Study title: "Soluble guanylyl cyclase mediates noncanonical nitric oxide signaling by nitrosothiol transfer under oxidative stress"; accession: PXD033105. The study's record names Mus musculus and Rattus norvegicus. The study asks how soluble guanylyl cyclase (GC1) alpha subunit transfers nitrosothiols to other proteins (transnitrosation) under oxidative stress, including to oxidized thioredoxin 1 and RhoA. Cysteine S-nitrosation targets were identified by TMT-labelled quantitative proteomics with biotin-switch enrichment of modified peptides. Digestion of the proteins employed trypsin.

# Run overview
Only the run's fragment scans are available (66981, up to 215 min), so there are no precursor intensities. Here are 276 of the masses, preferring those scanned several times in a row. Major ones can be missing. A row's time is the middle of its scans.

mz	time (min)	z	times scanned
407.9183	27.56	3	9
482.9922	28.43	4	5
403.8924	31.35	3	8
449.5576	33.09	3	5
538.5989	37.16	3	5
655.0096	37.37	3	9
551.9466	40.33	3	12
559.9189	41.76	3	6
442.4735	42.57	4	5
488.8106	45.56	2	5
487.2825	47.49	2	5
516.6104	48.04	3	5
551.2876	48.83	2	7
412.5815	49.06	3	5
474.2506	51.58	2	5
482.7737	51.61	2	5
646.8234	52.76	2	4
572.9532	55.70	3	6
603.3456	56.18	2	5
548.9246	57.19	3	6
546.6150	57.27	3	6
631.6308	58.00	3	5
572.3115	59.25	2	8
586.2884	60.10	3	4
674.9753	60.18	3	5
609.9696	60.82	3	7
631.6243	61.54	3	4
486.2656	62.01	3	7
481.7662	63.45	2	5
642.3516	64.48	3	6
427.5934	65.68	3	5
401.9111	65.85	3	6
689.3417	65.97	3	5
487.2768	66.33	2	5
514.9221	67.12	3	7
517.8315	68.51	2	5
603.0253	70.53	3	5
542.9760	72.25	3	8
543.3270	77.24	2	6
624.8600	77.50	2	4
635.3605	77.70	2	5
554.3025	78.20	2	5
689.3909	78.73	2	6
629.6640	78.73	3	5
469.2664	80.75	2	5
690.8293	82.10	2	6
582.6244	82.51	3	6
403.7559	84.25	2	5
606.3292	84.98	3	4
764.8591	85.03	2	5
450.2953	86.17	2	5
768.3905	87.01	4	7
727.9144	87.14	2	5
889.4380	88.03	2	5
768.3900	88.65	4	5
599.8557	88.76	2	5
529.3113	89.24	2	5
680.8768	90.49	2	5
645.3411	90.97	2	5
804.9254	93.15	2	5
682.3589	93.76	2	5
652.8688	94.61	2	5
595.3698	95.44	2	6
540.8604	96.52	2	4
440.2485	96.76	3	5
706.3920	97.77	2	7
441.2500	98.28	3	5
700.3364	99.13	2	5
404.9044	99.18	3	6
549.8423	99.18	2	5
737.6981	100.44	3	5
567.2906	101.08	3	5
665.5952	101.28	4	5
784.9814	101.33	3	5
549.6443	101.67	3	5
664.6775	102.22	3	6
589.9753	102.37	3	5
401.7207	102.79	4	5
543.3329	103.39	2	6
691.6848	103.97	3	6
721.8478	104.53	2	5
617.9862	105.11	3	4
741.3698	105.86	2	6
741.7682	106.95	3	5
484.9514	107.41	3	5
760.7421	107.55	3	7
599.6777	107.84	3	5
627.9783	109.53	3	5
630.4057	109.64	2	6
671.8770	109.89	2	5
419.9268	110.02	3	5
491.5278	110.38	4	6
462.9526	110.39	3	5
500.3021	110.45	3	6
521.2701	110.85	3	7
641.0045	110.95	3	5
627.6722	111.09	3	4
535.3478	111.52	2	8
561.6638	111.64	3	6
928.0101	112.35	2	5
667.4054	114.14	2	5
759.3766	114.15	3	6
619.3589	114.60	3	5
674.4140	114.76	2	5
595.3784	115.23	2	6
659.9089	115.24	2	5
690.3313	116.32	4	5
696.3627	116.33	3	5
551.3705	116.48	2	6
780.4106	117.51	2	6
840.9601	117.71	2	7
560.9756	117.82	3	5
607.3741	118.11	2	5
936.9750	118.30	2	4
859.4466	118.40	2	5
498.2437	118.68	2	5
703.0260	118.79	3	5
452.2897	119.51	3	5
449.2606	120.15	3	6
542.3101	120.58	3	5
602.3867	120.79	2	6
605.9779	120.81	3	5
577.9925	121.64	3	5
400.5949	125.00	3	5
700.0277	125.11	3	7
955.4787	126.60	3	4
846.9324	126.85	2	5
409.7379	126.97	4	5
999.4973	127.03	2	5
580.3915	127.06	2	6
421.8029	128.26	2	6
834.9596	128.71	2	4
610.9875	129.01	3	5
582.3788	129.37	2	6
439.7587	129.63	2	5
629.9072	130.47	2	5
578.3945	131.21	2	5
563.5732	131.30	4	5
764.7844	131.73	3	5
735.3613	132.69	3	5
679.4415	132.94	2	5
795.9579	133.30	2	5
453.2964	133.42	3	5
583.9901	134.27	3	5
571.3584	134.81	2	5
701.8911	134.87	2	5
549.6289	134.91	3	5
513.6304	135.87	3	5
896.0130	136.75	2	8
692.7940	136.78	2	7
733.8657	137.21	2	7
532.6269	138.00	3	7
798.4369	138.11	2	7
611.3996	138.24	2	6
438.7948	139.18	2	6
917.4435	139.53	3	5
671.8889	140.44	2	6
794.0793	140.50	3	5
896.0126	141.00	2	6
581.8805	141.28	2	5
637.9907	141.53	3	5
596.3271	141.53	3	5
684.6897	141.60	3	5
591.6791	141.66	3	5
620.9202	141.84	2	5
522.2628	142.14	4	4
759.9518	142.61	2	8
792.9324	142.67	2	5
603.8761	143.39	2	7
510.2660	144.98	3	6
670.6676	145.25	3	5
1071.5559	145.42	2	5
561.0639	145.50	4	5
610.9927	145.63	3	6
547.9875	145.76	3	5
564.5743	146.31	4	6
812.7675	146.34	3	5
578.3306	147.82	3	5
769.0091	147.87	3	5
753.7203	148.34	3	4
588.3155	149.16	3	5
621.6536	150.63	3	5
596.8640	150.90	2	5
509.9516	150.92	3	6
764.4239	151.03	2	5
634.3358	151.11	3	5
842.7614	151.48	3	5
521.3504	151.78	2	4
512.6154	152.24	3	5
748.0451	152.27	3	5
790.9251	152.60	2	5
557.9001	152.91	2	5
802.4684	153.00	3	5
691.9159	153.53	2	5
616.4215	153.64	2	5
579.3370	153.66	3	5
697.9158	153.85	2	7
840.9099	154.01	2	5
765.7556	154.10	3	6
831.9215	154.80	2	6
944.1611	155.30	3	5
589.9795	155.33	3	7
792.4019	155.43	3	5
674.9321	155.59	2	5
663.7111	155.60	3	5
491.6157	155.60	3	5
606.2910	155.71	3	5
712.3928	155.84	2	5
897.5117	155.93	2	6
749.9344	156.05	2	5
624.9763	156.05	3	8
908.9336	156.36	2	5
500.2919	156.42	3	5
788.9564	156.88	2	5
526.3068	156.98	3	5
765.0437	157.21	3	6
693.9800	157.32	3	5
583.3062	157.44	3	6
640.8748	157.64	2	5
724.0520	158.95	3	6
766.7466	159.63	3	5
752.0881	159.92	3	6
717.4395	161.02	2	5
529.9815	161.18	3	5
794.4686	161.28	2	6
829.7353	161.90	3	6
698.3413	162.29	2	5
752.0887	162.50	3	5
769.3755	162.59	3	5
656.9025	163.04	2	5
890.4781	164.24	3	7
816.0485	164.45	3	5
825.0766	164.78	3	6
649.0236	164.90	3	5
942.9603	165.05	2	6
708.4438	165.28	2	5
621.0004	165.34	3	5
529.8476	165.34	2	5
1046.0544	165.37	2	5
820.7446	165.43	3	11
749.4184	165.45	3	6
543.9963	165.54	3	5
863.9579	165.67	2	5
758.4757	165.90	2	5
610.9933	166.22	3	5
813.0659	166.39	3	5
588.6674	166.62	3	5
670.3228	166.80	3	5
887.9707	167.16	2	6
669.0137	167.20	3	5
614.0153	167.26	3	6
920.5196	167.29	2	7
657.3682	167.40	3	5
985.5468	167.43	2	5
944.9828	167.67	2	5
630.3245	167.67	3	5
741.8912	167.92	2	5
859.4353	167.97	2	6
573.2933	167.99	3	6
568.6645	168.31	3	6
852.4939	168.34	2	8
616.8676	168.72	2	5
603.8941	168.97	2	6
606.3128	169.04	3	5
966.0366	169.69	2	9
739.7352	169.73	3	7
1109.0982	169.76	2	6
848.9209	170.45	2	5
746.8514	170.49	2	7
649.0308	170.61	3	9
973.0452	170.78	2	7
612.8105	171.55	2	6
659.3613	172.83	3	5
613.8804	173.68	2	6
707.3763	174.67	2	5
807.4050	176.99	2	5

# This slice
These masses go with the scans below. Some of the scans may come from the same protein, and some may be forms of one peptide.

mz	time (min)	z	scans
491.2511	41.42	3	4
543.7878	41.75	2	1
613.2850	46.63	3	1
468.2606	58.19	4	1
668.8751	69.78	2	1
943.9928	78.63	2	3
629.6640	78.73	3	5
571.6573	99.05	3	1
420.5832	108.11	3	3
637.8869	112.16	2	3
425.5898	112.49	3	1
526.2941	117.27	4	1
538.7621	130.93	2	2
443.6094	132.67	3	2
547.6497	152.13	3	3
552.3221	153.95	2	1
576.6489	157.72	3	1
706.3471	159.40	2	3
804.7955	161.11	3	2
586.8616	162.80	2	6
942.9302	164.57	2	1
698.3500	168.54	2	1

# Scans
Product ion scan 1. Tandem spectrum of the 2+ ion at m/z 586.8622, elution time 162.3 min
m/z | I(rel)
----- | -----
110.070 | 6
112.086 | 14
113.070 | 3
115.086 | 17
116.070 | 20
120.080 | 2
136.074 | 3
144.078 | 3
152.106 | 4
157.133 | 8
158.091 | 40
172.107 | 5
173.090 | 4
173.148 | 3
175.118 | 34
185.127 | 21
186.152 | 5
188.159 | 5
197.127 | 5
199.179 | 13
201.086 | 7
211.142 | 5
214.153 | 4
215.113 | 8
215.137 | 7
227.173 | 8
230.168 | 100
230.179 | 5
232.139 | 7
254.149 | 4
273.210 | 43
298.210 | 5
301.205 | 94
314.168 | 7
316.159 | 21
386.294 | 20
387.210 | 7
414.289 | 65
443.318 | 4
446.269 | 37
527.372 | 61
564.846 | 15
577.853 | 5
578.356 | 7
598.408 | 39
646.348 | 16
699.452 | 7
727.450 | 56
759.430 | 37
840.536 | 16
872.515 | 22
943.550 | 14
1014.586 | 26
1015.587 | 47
Best hit: (tmt)-AILAELTGR
Assignment confidence: 99%
Fragment annotation: intact tag (230.17), b1 (301.21), b2 (414.29), b3 (527.37), b5 (727.45), a1 (273.21), y1-NH3 (158.09), b4 (598.41), y7 (759.43), y4 (446.27), y1 (175.12), y8 (872.52), internal LA (185.13), y3-NH3 (316.16), a2 (386.29), b6 (840.54), y6 (646.35), imm R-NH3 (112.09), internal IL-CO (199.18), internal LA-CO (157.13), internal IL (227.17), y2-NH3 (215.11), internal LT (215.14), y2 (232.14), internal LAE (314.17), a5 (699.45), internal AE (201.09), internal ILA (298.21), p-H2O++ (577.85), internal LT-H2O (197.13), internal AE-CO (173.09)

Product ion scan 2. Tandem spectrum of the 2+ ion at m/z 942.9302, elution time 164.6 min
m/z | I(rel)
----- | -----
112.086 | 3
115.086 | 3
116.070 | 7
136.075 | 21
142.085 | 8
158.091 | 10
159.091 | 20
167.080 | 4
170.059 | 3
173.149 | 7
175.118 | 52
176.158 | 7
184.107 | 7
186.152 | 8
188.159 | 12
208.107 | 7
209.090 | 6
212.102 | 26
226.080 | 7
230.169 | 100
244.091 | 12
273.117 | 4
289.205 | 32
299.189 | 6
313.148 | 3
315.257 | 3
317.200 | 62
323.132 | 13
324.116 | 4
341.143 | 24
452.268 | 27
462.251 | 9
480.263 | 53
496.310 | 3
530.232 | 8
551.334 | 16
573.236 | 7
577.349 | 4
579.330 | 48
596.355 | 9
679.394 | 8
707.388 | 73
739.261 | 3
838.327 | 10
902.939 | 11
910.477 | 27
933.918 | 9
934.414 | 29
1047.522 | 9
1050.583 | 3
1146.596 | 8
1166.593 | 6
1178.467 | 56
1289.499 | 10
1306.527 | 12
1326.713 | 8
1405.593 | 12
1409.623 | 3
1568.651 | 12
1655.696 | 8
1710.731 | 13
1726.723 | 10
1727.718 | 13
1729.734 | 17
Best hit: (tmt)-SYVQPNEVC(mmts)NWDR
Assignment confidence: 99%
Fragment annotation: intact tag (230.17), b4 (707.39), b1 (317.20), y9 (1178.47), b2 (480.26), y1 (175.12), b3 (579.33), a1 (289.21), p-NH3++ (934.41), a2 (452.27), internal PN (212.10), internal PNE (341.14), imm Y (136.08), imm W (159.09), a3 (551.33), b12 (1710.73), internal PNE-H2O (323.13), y10 (1306.53), y12 (1568.65), internal NE (244.09), y11 (1405.59), y1-NH3 (158.09), y10-NH3 (1289.50), y6 (838.33), b2-H2O (462.25), p-H2O++ (933.92), b7 (1047.52), a4 (679.39), b8 (1146.60), internal NE-H2O (226.08), y4-NH3 (573.24), internal PN-CO (184.11), y2-NH3 (273.12), imm R-NH3 (112.09), y5 (739.26), b10 (1409.62)

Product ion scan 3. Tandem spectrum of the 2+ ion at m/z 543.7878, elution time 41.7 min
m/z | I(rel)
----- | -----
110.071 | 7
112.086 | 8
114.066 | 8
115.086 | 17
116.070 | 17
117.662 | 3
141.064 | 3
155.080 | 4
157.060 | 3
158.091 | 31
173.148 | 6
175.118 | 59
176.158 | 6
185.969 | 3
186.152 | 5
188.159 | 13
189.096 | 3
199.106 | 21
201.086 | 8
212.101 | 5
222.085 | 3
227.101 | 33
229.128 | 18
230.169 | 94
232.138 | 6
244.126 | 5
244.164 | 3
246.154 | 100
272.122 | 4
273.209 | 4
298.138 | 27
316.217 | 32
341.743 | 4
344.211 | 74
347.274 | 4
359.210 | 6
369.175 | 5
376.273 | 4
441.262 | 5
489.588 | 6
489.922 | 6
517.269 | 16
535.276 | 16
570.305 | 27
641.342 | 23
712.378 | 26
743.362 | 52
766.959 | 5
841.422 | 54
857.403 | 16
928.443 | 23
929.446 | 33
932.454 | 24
Best hit: (tmt)-NPEAAEAR
Assignment confidence: 99%
Fragment annotation: y2 (246.15), intact tag (230.17), b1 (344.21), y1 (175.12), b6 (841.42), y7 (743.36), internal PE (227.10), a1 (316.22), y1-NH3 (158.09), internal PEA (298.14), b3 (570.31), b5 (712.38), b4 (641.34), internal PE-CO (199.11), y2-NH3 (229.13), y5 (517.27), p-NH3++ (535.28), imm R-NH3 (112.09), internal EA (201.09), internal PEAA (369.18), b2 (441.26), internal EAA (272.12)

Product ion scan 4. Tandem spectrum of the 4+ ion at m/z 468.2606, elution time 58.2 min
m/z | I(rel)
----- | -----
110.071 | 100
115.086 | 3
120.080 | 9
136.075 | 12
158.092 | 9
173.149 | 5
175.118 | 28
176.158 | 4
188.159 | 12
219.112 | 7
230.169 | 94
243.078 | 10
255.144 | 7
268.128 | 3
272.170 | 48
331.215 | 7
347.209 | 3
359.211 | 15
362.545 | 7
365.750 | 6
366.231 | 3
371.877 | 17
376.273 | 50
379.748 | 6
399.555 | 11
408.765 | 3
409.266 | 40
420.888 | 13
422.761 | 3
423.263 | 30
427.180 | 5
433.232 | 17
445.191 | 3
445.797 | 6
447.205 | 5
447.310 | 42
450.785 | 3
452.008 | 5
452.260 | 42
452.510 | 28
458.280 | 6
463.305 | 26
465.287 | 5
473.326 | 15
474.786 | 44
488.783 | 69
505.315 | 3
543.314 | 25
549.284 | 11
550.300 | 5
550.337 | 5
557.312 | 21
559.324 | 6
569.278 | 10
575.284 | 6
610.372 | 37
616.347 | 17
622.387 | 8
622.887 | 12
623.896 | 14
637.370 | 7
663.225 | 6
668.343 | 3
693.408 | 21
Best hit: (tmt)-GK(tmt)GGSMHM(ox)YAK(tmt)
Assignment confidence: 95%
Fragment annotation: imm H (110.07), intact tag (230.17), b6++ (488.78), y1 (376.27), p-CH4SO++++ (452.26), y2 (447.31), y3 (610.37), b5++ (423.26), p-CH4SO++++ isotope (452.51), y4-CH4SO (693.41), b7++ (557.31), b7+++ (371.88), b8+++ (420.89), imm Y (136.08), b4++ (379.75)

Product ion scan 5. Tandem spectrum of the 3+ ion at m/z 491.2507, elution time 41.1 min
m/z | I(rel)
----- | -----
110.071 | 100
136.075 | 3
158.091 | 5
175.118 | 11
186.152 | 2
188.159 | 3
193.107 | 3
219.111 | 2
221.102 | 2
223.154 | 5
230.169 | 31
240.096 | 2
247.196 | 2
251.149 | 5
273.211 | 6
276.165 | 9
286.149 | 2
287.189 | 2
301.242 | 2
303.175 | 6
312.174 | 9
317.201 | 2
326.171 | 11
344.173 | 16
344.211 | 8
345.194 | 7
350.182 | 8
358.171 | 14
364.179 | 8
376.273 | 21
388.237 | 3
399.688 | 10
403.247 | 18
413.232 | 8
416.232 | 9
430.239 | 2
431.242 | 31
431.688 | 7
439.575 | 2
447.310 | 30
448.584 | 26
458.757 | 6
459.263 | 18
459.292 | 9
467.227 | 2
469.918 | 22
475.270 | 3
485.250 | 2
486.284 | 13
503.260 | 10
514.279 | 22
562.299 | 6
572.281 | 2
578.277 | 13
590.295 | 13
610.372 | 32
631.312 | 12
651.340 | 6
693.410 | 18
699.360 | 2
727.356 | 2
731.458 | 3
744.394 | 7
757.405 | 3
Against scan 4, this peptide measures about 398.28 Da lighter. Recurring here: that scan's y1, y2 and y3. Shifted by that mass, divided by the ion's charge: that scan's b7++ to 358.17 (b5++ here).
Best hit: (tmt)-GGSM(ox)HM(ox)YAK(tmt)
Assignment confidence: 99%
Fragment annotation: imm H (110.07), y3 (610.37), b3 (431.24), intact tag (230.17), y2 (447.31), b4-CH4SO (514.28), p-CH4SO+++ (469.92), y1 (376.27), y4-CH4SO (693.41), a3 (403.25), b5++ (358.17), b4 (578.28), b2 (344.21), b3-H2O (413.23), b6++ (431.69), b5-CH4SO (651.34), imm Y (136.08), y4 (757.41), p-H2O+++ (485.25), b1 (287.19)

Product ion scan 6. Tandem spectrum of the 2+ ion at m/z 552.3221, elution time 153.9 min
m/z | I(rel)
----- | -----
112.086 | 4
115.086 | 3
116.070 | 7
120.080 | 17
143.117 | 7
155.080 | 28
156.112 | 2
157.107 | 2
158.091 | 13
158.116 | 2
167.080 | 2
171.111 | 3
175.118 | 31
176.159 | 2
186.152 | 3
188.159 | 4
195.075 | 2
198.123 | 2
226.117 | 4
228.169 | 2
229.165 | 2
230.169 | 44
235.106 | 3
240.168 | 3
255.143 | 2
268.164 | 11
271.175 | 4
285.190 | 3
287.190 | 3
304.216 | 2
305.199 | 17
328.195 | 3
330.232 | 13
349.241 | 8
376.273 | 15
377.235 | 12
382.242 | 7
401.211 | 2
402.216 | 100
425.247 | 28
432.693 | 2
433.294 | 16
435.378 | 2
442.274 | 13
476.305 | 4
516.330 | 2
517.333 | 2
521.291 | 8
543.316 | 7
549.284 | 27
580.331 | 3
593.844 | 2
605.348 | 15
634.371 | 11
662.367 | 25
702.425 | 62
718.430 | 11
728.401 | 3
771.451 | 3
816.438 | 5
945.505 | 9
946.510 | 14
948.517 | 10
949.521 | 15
Best hit: (tmt)-GDFIPGLR
Assignment confidence: 99%
Fragment annotation: b2 (402.22), y6 (702.43), intact tag (230.17), y1 (175.12), internal PG (155.08), y4-NH3 (425.25), b3 (549.28), b4 (662.37), imm F (120.08), y4 (442.27), y1-NH3 (158.09), a4 (634.37), internal IPG (268.16), a3 (521.29), internal GL-CO (143.12), p-H2O++ (543.32), b6 (816.44), y2-NH3 (271.18), imm R-NH3 (112.09), b1 (287.19), internal GL (171.11), y3-NH3 (328.20), y1-H2O (157.11)

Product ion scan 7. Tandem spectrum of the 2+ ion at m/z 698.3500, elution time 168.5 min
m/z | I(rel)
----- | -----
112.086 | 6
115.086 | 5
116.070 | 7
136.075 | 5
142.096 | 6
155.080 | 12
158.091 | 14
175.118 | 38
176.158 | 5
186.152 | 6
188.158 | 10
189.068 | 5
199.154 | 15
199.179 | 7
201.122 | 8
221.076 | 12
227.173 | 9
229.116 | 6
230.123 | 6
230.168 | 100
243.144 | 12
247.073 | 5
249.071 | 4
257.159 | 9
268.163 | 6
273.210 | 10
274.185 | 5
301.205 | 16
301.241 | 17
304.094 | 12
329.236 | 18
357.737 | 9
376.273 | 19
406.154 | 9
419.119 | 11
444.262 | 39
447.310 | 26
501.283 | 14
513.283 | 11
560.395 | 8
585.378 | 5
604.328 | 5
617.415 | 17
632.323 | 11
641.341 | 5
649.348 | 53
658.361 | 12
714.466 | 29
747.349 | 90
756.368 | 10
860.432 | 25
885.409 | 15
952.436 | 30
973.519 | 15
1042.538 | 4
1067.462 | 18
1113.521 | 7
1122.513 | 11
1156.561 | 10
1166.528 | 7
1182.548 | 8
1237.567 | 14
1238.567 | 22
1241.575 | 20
Best hit: (tmt)-VDGMDILC(mmts)VR
Assignment confidence: 99%
Fragment annotation: intact tag (230.17), b5 (747.35), y5 (649.35), b2 (444.26), y1 (175.12), y8 (952.44), b6 (860.43), b1 (329.24), y9 (1067.46), a1 (301.24), b7 (973.52), b3 (501.28), y1-NH3 (158.09), internal C(mmts)V-CO (221.08), internal DGM (304.09), b4 (632.32), internal DGMD (419.12), b8 (1122.51), y2-NH3 (257.16), y3-NH3 (406.15), internal IL (227.17), internal DI-CO (201.12), internal IL-CO (199.18), imm R-NH3 (112.09), internal DI (229.12), y2 (274.19), internal GM (189.07), internal MD (247.07), a4 (604.33), internal C(mmts)V (249.07)

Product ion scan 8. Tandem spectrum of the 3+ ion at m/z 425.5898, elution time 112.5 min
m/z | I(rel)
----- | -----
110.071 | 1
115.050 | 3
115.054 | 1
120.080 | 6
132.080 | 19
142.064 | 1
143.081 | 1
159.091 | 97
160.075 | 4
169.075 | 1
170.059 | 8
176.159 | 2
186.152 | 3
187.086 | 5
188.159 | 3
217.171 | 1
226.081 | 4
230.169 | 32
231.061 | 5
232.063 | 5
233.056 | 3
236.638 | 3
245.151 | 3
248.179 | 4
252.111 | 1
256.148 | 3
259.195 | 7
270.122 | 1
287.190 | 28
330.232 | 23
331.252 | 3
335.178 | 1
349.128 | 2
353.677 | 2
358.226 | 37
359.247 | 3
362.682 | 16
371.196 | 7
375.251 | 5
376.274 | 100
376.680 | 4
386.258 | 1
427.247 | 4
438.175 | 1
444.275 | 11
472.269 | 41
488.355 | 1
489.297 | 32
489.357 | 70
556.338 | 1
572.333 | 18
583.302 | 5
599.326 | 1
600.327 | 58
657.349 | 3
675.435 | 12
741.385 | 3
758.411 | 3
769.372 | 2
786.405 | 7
Best hit: (tmt)-GANQWIK(tmt)
Assignment confidence: 99%
Fragment annotation: y1 (376.27), imm W (159.09), y2 (489.36), b4 (600.33), b3 (472.27), b2 (358.23), intact tag (230.17), b1 (287.19), a2 (330.23), a4 (572.33), y3 (675.44), a3 (444.28), b5 (786.41), a1 (259.20), b4-NH3 (583.30), y1-NH3 (359.25), a5 (758.41), b5-NH3 (769.37)

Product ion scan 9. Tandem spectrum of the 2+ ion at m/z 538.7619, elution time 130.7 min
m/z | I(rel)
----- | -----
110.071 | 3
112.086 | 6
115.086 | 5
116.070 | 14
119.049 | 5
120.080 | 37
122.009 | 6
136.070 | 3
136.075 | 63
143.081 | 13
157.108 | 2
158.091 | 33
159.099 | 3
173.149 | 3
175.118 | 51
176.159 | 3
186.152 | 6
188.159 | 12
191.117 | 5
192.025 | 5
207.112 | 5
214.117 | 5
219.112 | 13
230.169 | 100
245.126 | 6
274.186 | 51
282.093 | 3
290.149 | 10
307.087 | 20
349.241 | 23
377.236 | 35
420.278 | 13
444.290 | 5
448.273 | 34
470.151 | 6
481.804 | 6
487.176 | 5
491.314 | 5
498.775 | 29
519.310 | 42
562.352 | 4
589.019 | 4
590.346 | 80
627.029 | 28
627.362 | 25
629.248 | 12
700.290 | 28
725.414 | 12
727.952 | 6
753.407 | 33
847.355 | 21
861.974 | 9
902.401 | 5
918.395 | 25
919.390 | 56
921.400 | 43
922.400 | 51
Best hit: (tmt)-FAAAYC(mmts)R
Assignment confidence: 99%
Fragment annotation: intact tag (230.17), b4 (590.35), imm Y (136.08), y1 (175.12), b3 (519.31), imm F (120.08), b1 (377.24), b2 (448.27), y1-NH3 (158.09), b5 (753.41), y6 (700.29), a1 (349.24), y2-NH3 (307.09), internal AA (143.08), a2 (420.28), a5 (725.41), y5 (629.25), imm R-NH3 (112.09), y3-NH3 (470.15), a3 (491.31), internal AAA (214.12), internal AA-CO (115.09), b6 (902.40), y3 (487.18), a4 (562.35), y1-H2O (157.11)

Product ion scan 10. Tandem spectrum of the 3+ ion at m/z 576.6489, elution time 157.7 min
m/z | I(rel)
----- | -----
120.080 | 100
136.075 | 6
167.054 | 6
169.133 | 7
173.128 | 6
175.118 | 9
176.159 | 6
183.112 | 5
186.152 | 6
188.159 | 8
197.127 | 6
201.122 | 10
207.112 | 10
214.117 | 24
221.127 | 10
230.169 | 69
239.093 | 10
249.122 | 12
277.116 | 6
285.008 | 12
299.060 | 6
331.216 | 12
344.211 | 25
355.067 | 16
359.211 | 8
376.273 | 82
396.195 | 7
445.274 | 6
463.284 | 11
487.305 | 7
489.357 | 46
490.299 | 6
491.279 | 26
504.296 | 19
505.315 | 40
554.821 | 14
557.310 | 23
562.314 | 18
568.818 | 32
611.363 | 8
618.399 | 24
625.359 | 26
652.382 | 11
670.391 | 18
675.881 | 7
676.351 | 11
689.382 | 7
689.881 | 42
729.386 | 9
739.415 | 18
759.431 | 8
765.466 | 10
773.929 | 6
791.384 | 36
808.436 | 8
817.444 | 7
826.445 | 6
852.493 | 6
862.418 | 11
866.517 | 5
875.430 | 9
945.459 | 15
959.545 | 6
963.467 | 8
Best hit: (tmt)-NFANDATFEIK(tmt)
Assignment confidence: 99%
Fragment annotation: imm F (120.08), y1 (376.27), intact tag (230.17), y2 (489.36), b5 (791.38), b2 (491.28), b1 (344.21), y3 (618.40), b3 (562.31), b7-H2O (945.46), internal TF (249.12), b6 (862.42), a2 (463.28), b4 (676.35), y4 (765.47), internal TF-CO (221.13), b7 (963.47), internal FE (277.12), y5 (866.52)

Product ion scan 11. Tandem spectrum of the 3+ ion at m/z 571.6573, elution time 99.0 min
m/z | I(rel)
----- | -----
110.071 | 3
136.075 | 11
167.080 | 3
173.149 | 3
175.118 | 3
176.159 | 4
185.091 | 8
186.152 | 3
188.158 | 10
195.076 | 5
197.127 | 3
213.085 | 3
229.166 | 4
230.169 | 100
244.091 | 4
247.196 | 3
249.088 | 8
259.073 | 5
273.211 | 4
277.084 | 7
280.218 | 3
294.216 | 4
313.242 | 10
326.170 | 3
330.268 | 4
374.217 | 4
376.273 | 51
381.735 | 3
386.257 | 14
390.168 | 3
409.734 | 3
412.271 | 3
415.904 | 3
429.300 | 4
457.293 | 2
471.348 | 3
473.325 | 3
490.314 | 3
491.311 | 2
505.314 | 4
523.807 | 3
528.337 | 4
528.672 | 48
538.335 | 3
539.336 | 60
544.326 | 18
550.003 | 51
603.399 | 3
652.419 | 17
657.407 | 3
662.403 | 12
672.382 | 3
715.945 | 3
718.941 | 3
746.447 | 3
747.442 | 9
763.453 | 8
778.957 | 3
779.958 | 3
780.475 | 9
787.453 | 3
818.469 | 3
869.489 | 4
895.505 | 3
Best hit: M(ox)ELK(tmt)ADQLYK(tmt)
Assignment confidence: 99%
Fragment annotation: intact tag (230.17), y2 (539.34), y1 (376.27), internal K(tmt)AD (544.33), y3 (652.42), y7++ (662.40), imm Y (136.08), y4 (780.48), a2 (249.09), y4-NH3 (763.45), b2 (277.08), b2-H2O (259.07), b6-CH4SO (869.49), b4++ (374.22), y8++ (718.94), b5 (818.47), b5++ (409.73), b3 (390.17), internal LK(tmt)AD (657.41), b3-CH4SO (326.17), y5 (895.51), internal K(tmt)ADQ (672.38), b2-CH4SO (213.09)

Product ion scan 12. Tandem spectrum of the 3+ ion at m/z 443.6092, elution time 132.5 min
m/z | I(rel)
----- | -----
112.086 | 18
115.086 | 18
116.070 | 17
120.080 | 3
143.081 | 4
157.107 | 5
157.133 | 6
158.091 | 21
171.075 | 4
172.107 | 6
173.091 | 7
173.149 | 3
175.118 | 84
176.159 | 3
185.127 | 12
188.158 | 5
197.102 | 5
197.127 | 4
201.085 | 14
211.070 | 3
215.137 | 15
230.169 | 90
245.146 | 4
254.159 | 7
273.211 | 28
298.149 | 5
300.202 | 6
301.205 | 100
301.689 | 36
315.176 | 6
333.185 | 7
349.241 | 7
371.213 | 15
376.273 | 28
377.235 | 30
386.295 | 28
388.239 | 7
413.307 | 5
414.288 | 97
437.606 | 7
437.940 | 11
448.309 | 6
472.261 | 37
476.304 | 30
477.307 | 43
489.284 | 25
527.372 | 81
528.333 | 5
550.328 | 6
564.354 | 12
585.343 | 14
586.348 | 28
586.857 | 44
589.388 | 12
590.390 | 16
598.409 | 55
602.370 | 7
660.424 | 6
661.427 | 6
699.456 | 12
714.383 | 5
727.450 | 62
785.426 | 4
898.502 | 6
Against scan 1, this peptide measures about 156.10 Da heavier. Shared peaks include scan 1's b1, b2, b3, b4, b5 and y1. Shifted by that mass: scan 1's y2 to 388.24 (y3 here), y4 to 602.37 (y5 here).
Best hit: (tmt)-AILAELTGRR
Assignment confidence: 99%
Fragment annotation: b1 (301.21), b2 (414.29), intact tag (230.17), y1 (175.12), b3 (527.37), b5 (727.45), b4 (598.41), y4-NH3 (472.26), y5++ (301.69), a1 (273.21), a2 (386.30), y4 (489.28), y1-NH3 (158.09), imm R-NH3 (112.09), y3-NH3 (371.21), internal LT (215.14), y5-NH3 (585.34), internal AE (201.09), a5 (699.46), internal LA (185.13), p-H2O+++ isotope (437.94), p-H2O+++ (437.61), y5 (602.37), y3 (388.24), internal AE-CO (173.09), internal TGR (315.18), internal LA-CO (157.13), y8-NH3 (898.50), y6-NH3 (714.38), y1-H2O (157.11), y4++ (245.15), y7-NH3 (785.43), internal LT-H2O (197.13)

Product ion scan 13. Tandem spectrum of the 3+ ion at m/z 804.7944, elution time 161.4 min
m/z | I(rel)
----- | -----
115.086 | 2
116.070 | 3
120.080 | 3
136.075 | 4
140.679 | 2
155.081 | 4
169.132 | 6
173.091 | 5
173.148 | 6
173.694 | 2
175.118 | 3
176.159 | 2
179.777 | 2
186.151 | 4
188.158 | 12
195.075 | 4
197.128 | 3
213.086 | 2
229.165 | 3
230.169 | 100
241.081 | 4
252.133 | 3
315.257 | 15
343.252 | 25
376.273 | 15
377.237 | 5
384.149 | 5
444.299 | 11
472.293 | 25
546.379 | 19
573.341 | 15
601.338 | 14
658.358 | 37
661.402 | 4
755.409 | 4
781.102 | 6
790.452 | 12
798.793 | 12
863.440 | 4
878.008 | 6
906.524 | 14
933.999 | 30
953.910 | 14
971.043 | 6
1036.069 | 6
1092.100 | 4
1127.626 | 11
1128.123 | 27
Best hit: (tmt)-LEEGPPVTTVLTREDGLK(tmt)
Assignment confidence: 99%
Fragment annotation: intact tag (230.17), b4 (658.36), b15++ (934.00), b1 (343.25), b2 (472.29), y3 (546.38), a1 (315.26), a3 (573.34), y1 (376.27), y15++ (906.52), b3 (601.34), y5 (790.45), p-H2O+++ (798.79), a2 (444.30), y14++ (878.01), internal PV-CO (169.13), y16++ (971.04), b5 (755.41), internal GP (155.08), y4 (661.40), internal GPP (252.13), internal PV (197.13)

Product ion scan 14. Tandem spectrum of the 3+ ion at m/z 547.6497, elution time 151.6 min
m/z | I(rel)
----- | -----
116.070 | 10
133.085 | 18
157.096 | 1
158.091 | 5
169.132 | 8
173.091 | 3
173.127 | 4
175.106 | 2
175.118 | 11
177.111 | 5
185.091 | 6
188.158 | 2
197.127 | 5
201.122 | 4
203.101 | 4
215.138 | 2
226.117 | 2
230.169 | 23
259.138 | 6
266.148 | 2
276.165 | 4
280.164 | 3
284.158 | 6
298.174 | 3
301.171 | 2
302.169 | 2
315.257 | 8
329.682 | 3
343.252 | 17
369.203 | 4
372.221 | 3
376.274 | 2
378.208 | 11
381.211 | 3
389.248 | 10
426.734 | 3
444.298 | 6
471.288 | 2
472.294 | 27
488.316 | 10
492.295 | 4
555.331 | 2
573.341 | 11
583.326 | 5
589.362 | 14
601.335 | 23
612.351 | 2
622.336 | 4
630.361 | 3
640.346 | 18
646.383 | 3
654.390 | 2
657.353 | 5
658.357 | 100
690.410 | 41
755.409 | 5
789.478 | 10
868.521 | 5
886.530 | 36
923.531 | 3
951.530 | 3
Relative to scan 13, the neutral mass is about 771.43 Da lighter. Recurring here: scan 13's b1, b2, b3, b4 and b5. Shifted by that mass, divided by the ion's charge: that scan's y14++ to 492.30 (y9++ here).
Best hit: (tmt)-LEEGPPVTTVLTR
Assignment confidence: 99%
Fragment annotation: b4 (658.36), y6 (690.41), y8 (886.53), b2 (472.29), intact tag (230.17), b3 (601.34), b4-H2O (640.35), b1 (343.25), y5 (589.36), y1 (175.12), a3 (573.34), y7 (789.48), y4 (488.32), y3 (389.25), a1 (315.26), internal PV-CO (169.13), a2 (444.30), internal VTT-H2O (284.16), y2-NH3 (259.14), internal TT-H2O (185.09), b5 (755.41), b3-H2O (583.33), internal PV (197.13), y8-H2O (868.52), y1-NH3 (158.09), internal VT (201.12), y2 (276.17), y9++ (492.30), internal TT (203.10), internal VT-CO (173.13), a4 (630.36), y3-NH3 (372.22), internal PVT-H2O (280.16), b7 (951.53), internal PVT (298.17), a7 (923.53), internal LT (215.14), internal TT-CO (175.11), y4-NH3 (471.29), internal VTT (302.17)

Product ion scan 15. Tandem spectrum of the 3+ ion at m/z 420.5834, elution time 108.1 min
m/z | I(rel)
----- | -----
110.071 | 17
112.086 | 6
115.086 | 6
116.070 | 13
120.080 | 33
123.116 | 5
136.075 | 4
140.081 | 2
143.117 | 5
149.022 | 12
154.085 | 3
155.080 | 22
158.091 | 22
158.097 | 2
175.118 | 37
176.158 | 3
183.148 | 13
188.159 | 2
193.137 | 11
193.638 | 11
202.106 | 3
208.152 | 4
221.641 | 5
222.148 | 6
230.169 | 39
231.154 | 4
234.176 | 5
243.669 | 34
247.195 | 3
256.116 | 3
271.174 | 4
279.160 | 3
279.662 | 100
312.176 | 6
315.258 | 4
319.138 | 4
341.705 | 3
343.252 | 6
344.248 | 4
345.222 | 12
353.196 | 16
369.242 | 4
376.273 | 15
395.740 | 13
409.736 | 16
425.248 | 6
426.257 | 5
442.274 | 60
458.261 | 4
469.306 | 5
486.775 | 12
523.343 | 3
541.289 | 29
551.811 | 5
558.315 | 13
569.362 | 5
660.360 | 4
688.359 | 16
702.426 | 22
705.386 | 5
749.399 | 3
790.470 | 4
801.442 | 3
Against scan 6, the neutral mass is about 156.10 Da heavier. Shared peaks include that scan's y1, y4 and y6. Shifted by that mass: scan 6's b2 to 558.32 (b3 here), b3 to 705.39 (b4 here).
Best hit: (tmt)-RGDFIPGLR
Assignment confidence: 99%
Fragment annotation: b3++ (279.66), y4 (442.27), intact tag (230.17), y1 (175.12), imm F (120.08), b3-NH3 (541.29), internal PG (155.08), y1-NH3 (158.09), y6 (702.43), b5++ (409.74), b4++ (353.20), b4-NH3 (688.36), b3 (558.32), y3 (345.22), b7++ (486.78), b1++ (193.64), b2++ (222.15), imm R-NH3 (112.09), y4-NH3 (425.25), b4 (705.39), y4++ (221.64), y2-NH3 (271.17), b6++ (458.26), b5-NH3 (801.44)

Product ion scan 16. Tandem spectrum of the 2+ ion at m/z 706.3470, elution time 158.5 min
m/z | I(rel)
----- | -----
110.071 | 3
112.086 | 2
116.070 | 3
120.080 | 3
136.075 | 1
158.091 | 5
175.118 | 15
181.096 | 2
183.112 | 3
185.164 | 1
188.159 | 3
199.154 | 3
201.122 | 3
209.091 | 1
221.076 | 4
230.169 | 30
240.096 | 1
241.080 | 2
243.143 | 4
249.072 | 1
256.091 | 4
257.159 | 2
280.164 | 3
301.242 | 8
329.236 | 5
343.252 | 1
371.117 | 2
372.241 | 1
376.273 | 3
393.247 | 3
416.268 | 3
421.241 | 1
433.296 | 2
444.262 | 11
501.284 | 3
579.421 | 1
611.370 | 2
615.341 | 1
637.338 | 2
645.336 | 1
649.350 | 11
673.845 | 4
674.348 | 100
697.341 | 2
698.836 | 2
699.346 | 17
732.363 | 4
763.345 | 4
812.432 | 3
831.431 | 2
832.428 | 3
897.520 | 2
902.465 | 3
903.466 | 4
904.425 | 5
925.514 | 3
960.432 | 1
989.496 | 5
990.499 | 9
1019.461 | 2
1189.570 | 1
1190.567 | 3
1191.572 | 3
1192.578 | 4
Compared with scan 7, the neutral mass is about 15.99 Da heavier. Recurring here: that scan's b1, b2, b3, y1 and y5. Moved by the same mass: that scan's b5 to 763.35.
Best hit: (tmt)-VDGM(ox)DILC(mmts)VR
Assignment confidence: 99%
Fragment annotation: p-CH4SO++ (674.35), intact tag (230.17), b5-CH4SO (699.35), y1 (175.12), y5 (649.35), b2 (444.26), a1 (301.24), b1 (329.24), y1-NH3 (158.09), b5 (763.35), a2 (416.27), b3 (501.28), b6-CH4SO (812.43), b7-CH4SO (925.51), y9-CH4SO (1019.46), y2-NH3 (257.16), imm R-NH3 (112.09), p-H2O++ (697.34)

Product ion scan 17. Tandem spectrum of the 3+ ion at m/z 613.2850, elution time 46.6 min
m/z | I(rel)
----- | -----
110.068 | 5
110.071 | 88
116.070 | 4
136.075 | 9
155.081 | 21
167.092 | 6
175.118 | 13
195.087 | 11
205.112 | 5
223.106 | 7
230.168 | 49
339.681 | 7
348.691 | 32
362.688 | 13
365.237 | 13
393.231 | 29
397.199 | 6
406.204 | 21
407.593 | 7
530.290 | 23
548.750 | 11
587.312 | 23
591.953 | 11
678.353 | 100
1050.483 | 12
Best hit: (tmt)-YHGHSM(ox)SDPGVSYR
Assignment confidence: 99%
Fragment annotation: y6 (678.35), imm H (110.07), intact tag (230.17), b1 (393.23), b2 (530.29), b3 (587.31), internal PG (155.08), b5++ (406.20), b4++ (362.69), a1 (365.24), y1 (175.12), y10-CH4SO (1050.48), internal HG (195.09), p-CH4SO+++ (591.95), imm Y (136.08), y6++ (339.68), internal HG-CO (167.09)

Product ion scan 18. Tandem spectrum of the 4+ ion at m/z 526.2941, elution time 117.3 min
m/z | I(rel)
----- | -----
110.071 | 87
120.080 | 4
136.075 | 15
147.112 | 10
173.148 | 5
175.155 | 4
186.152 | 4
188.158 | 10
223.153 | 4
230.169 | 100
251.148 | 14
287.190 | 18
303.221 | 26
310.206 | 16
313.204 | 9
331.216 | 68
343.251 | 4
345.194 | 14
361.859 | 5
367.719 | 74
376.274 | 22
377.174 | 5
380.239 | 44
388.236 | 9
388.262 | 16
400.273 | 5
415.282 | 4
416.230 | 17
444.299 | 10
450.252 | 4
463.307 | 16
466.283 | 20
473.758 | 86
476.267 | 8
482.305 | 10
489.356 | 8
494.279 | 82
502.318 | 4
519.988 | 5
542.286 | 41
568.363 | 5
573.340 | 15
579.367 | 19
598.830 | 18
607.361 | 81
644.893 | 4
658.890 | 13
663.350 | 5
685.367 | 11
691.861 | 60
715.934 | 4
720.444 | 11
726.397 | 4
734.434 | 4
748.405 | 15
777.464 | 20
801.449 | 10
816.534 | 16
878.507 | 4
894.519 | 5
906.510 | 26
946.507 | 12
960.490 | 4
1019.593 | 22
Best hit: (tmt)-TYIIGELHPDDRSK(tmt)
Assignment confidence: 99%
Fragment annotation: intact tag (230.17), imm H (110.07), y6++ (473.76), b2 (494.28), b3 (607.36), y4++ (367.72), b1 (331.22), y10++ (691.86), y7++ (542.29), a1 (303.22), b6 (906.51), b7 (1019.59), y1 (376.27), a2 (466.28), b5 (777.46), a3 (579.37), y8++ (598.83), y5-H2O++ (416.23), y2 (463.31), y3++ (310.21), y11++ (748.41), imm Y (136.08), internal LH (251.15), y6 (946.51), b4 (720.44), b2-H2O (476.27), y7+++ (361.86), y9++ (663.35), a6 (878.51), y4 (734.43), y2-H2O++ (223.15)

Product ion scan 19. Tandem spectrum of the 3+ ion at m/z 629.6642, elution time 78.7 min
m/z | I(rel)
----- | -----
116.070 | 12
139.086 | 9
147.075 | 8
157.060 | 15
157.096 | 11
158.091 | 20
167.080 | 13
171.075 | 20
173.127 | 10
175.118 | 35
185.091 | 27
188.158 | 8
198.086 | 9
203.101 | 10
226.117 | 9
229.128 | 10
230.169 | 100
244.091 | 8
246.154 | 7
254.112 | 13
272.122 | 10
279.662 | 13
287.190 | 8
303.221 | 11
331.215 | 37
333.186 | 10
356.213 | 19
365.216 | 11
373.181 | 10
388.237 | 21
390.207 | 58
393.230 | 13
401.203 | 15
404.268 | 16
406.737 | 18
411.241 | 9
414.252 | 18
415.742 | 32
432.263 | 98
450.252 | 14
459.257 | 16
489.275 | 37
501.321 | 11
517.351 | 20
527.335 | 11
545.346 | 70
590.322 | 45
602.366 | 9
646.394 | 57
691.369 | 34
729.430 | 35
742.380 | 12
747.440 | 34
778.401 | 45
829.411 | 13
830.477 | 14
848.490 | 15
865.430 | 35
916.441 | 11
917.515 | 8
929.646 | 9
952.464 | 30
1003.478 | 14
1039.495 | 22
Best hit: (tmt)-TTITTTSSSSTTVGSAR
Assignment confidence: 99%
Fragment annotation: intact tag (230.17), b2 (432.26), b3 (545.35), y4 (390.21), b4 (646.39), y6 (590.32), y8 (778.40), b1 (331.22), y5 (489.28), y1 (175.12), y9 (865.43), b5-H2O (729.43), y7 (691.37), b5 (747.44), y10 (952.46), internal TT-H2O (185.09), y11 (1039.50), y1-NH3 (158.09), a3 (517.35), b2-H2O (414.25), a2 (404.27), b6 (848.49), b6-H2O (830.48), internal VG (157.10), b3-H2O (527.34), a1 (303.22), y2-NH3 (229.13), y4-NH3 (373.18), y3 (333.19), internal TT (203.10), b7-H2O (917.52), y2 (246.15)

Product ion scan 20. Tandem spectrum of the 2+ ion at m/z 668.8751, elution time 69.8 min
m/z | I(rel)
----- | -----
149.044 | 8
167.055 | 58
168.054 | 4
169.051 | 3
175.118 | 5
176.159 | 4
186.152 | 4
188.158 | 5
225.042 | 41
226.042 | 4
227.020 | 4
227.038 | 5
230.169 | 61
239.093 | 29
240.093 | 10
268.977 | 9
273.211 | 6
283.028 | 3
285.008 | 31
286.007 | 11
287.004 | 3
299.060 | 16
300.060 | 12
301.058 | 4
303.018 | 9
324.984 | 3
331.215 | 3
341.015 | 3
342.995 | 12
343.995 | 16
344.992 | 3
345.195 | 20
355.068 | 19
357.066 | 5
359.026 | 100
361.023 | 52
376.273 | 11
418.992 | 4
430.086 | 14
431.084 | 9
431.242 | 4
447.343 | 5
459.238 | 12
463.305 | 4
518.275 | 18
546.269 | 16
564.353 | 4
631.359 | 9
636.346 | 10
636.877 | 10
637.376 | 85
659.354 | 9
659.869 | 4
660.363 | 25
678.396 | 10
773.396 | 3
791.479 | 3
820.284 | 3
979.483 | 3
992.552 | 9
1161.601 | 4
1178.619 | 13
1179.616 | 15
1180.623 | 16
Best hit: (tmt)-DNSINTSK(tmt)
Assignment confidence: 99%
Fragment annotation: intact tag (230.17), p-NH3++ (660.36), b1 (345.20), a3 (518.28), b3 (546.27), b2 (459.24), y1 (376.27), y4 (678.40), y7 (992.55), b4 (659.35), a4 (631.36), y2 (463.31), p-H2O++ (659.87), y3 (564.35), a2 (431.24), b5 (773.40), y5 (791.48)

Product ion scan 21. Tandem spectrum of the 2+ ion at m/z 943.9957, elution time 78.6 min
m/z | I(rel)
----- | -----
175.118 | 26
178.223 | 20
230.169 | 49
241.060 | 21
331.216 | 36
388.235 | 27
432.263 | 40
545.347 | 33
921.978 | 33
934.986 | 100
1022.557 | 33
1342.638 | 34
Same neutral mass as scan 19, in a different charge state and at about the same time. Shared peaks include that scan's b1, b2, b3 and y1.
Best hit: (tmt)-TTITTTSSSSTTVGSAR
Assignment confidence: 90%
Fragment annotation: p-H2O++ (934.99), intact tag (230.17), b2 (432.26), b1 (331.22), y14 (1342.64), b8 (1022.56), b3 (545.35), y1 (175.12)

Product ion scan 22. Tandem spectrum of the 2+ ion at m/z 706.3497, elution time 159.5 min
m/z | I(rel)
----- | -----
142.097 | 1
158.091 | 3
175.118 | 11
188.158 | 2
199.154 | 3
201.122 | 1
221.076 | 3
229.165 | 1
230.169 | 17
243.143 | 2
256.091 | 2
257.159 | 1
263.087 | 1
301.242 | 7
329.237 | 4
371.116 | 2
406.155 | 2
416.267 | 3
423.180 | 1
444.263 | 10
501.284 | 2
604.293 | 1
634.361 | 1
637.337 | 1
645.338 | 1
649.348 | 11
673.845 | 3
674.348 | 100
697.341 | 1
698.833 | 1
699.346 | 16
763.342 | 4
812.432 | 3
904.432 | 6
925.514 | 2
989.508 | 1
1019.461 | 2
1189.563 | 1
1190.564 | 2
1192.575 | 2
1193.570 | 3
Same precursor as scan 16. Shared peaks include scan 16's b1, b2, b3, b5, y1 and y5.
Best hit: (tmt)-VDGM(ox)DILC(mmts)VR
Assignment confidence: 99%
Fragment annotation: p-CH4SO++ (674.35), intact tag (230.17), b5-CH4SO (699.35), y1 (175.12), y5 (649.35), b2 (444.26), a1 (301.24), y8-CH4SO (904.43), b1 (329.24), b5 (763.34), y1-NH3 (158.09), a2 (416.27), b6-CH4SO (812.43), y9-CH4SO (1019.46), b3 (501.28), b7-CH4SO (925.51), y3-NH3 (406.16), y2-NH3 (257.16), p-H2O++ (697.34), y3 (423.18), b7 (989.51)

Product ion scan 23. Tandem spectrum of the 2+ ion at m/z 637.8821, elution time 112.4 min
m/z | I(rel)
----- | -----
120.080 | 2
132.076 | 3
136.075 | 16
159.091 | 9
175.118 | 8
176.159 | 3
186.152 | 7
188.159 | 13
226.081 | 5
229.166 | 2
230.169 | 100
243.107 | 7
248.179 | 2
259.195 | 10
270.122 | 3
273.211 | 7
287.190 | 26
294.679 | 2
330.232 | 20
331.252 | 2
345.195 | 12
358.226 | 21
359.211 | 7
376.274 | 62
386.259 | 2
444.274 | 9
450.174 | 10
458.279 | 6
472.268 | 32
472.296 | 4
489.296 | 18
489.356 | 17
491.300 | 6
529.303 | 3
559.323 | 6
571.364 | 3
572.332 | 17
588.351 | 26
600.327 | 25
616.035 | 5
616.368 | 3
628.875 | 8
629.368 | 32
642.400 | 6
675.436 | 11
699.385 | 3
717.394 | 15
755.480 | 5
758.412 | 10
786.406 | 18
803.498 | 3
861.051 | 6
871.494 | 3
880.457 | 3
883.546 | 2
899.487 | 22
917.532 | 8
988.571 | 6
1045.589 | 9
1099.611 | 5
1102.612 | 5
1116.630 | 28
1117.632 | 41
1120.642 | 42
The same neutral mass as scan 8, at another charge and at about the same time. The peaks in common include scan 8's b1, b2, b3, b4, b5, y1, y2 and y3.
Best hit: (tmt)-GANQWIK(tmt)
Assignment confidence: 99%
Fragment annotation: intact tag (230.17), y1 (376.27), p-NH3++ (629.37), b3 (472.27), b1 (287.19), b4 (600.33), b6 (899.49), b2 (358.23), a2 (330.23), b5 (786.41), a4 (572.33), y2 (489.36), y3 (675.44), a5 (758.41), a1 (259.20), a3 (444.27), imm W (159.09), p-H2O++ (628.88), y5 (917.53), internal NQ (243.11), y6 (988.57), a6 (871.49), y4 (803.50)

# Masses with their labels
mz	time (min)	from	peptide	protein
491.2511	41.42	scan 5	(tmt)-GGSM(ox)HM(ox)YAK(tmt)	Pdha1 (or a close relative)
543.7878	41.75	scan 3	(tmt)-NPEAAEAR	Vcan
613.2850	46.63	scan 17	(tmt)-YHGHSM(ox)SDPGVSYR	Pdha1
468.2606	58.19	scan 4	(tmt)-GK(tmt)GGSMHM(ox)YAK(tmt)	Pdha1 (or a close relative)
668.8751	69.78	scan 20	(tmt)-DNSINTSK(tmt)	Vcan
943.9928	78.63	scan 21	(tmt)-TTITTTSSSSTTVGSAR	Myadm
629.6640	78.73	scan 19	(tmt)-TTITTTSSSSTTVGSAR	Myadm
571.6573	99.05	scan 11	M(ox)ELK(tmt)ADQLYK(tmt)	Pdha1 (or a close relative)
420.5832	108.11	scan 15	(tmt)-RGDFIPGLR	Pdha1
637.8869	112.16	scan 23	(tmt)-GANQWIK(tmt)	Pdha1
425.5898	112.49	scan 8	(tmt)-GANQWIK(tmt)	Pdha1
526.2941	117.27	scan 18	(tmt)-TYIIGELHPDDRSK(tmt)	Cyb5a
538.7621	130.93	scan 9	(tmt)-FAAAYC(mmts)R	Pdha1
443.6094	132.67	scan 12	(tmt)-AILAELTGRR	Pdha1
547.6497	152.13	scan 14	(tmt)-LEEGPPVTTVLTR	Pdha1
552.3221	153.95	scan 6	(tmt)-GDFIPGLR	Pdha1
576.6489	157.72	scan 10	(tmt)-NFANDATFEIK(tmt)	Pdha1
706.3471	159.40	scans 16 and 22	(tmt)-VDGM(ox)DILC(mmts)VR	Pdha1
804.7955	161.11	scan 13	(tmt)-LEEGPPVTTVLTREDGLK(tmt)	Pdha1
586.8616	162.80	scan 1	(tmt)-AILAELTGR	Pdha1
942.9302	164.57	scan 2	(tmt)-SYVQPNEVC(mmts)NWDR	Myadm
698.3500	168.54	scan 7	(tmt)-VDGMDILC(mmts)VR	Pdha1

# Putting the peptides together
- Scans 1, 4, 5, 6, 7, 8, 9, 10, 11, 12, 13, 14, 15, 16, 17, 22 and 23: 14 peptides of Pyruvate dehydrogenase E1 component subunit alpha, somatic form, mitochondrial (Pdha1, P26284, Rattus norvegicus). These scans cover residues 29-39, 46-63, 74-83, 133-142, 148-158, 245-263, 268-274, 289-302 and 379-385 of its 390 residues. 3 of the peptides could also come from a close relative.
- Scans 2, 19 and 21: 2 peptides of Myeloid-associated differentiation marker (Myadm, Q6VBQ5, Rattus norvegicus). These scans cover residues 8-24 and 276-288 of its 318 residues.
- Scans 3 and 20: 2 peptides of Versican core protein (Fragments) (Vcan, Q9ERB4, Rattus norvegicus). These scans cover residues 783-790 and 2717-2724 of its 2738 residues.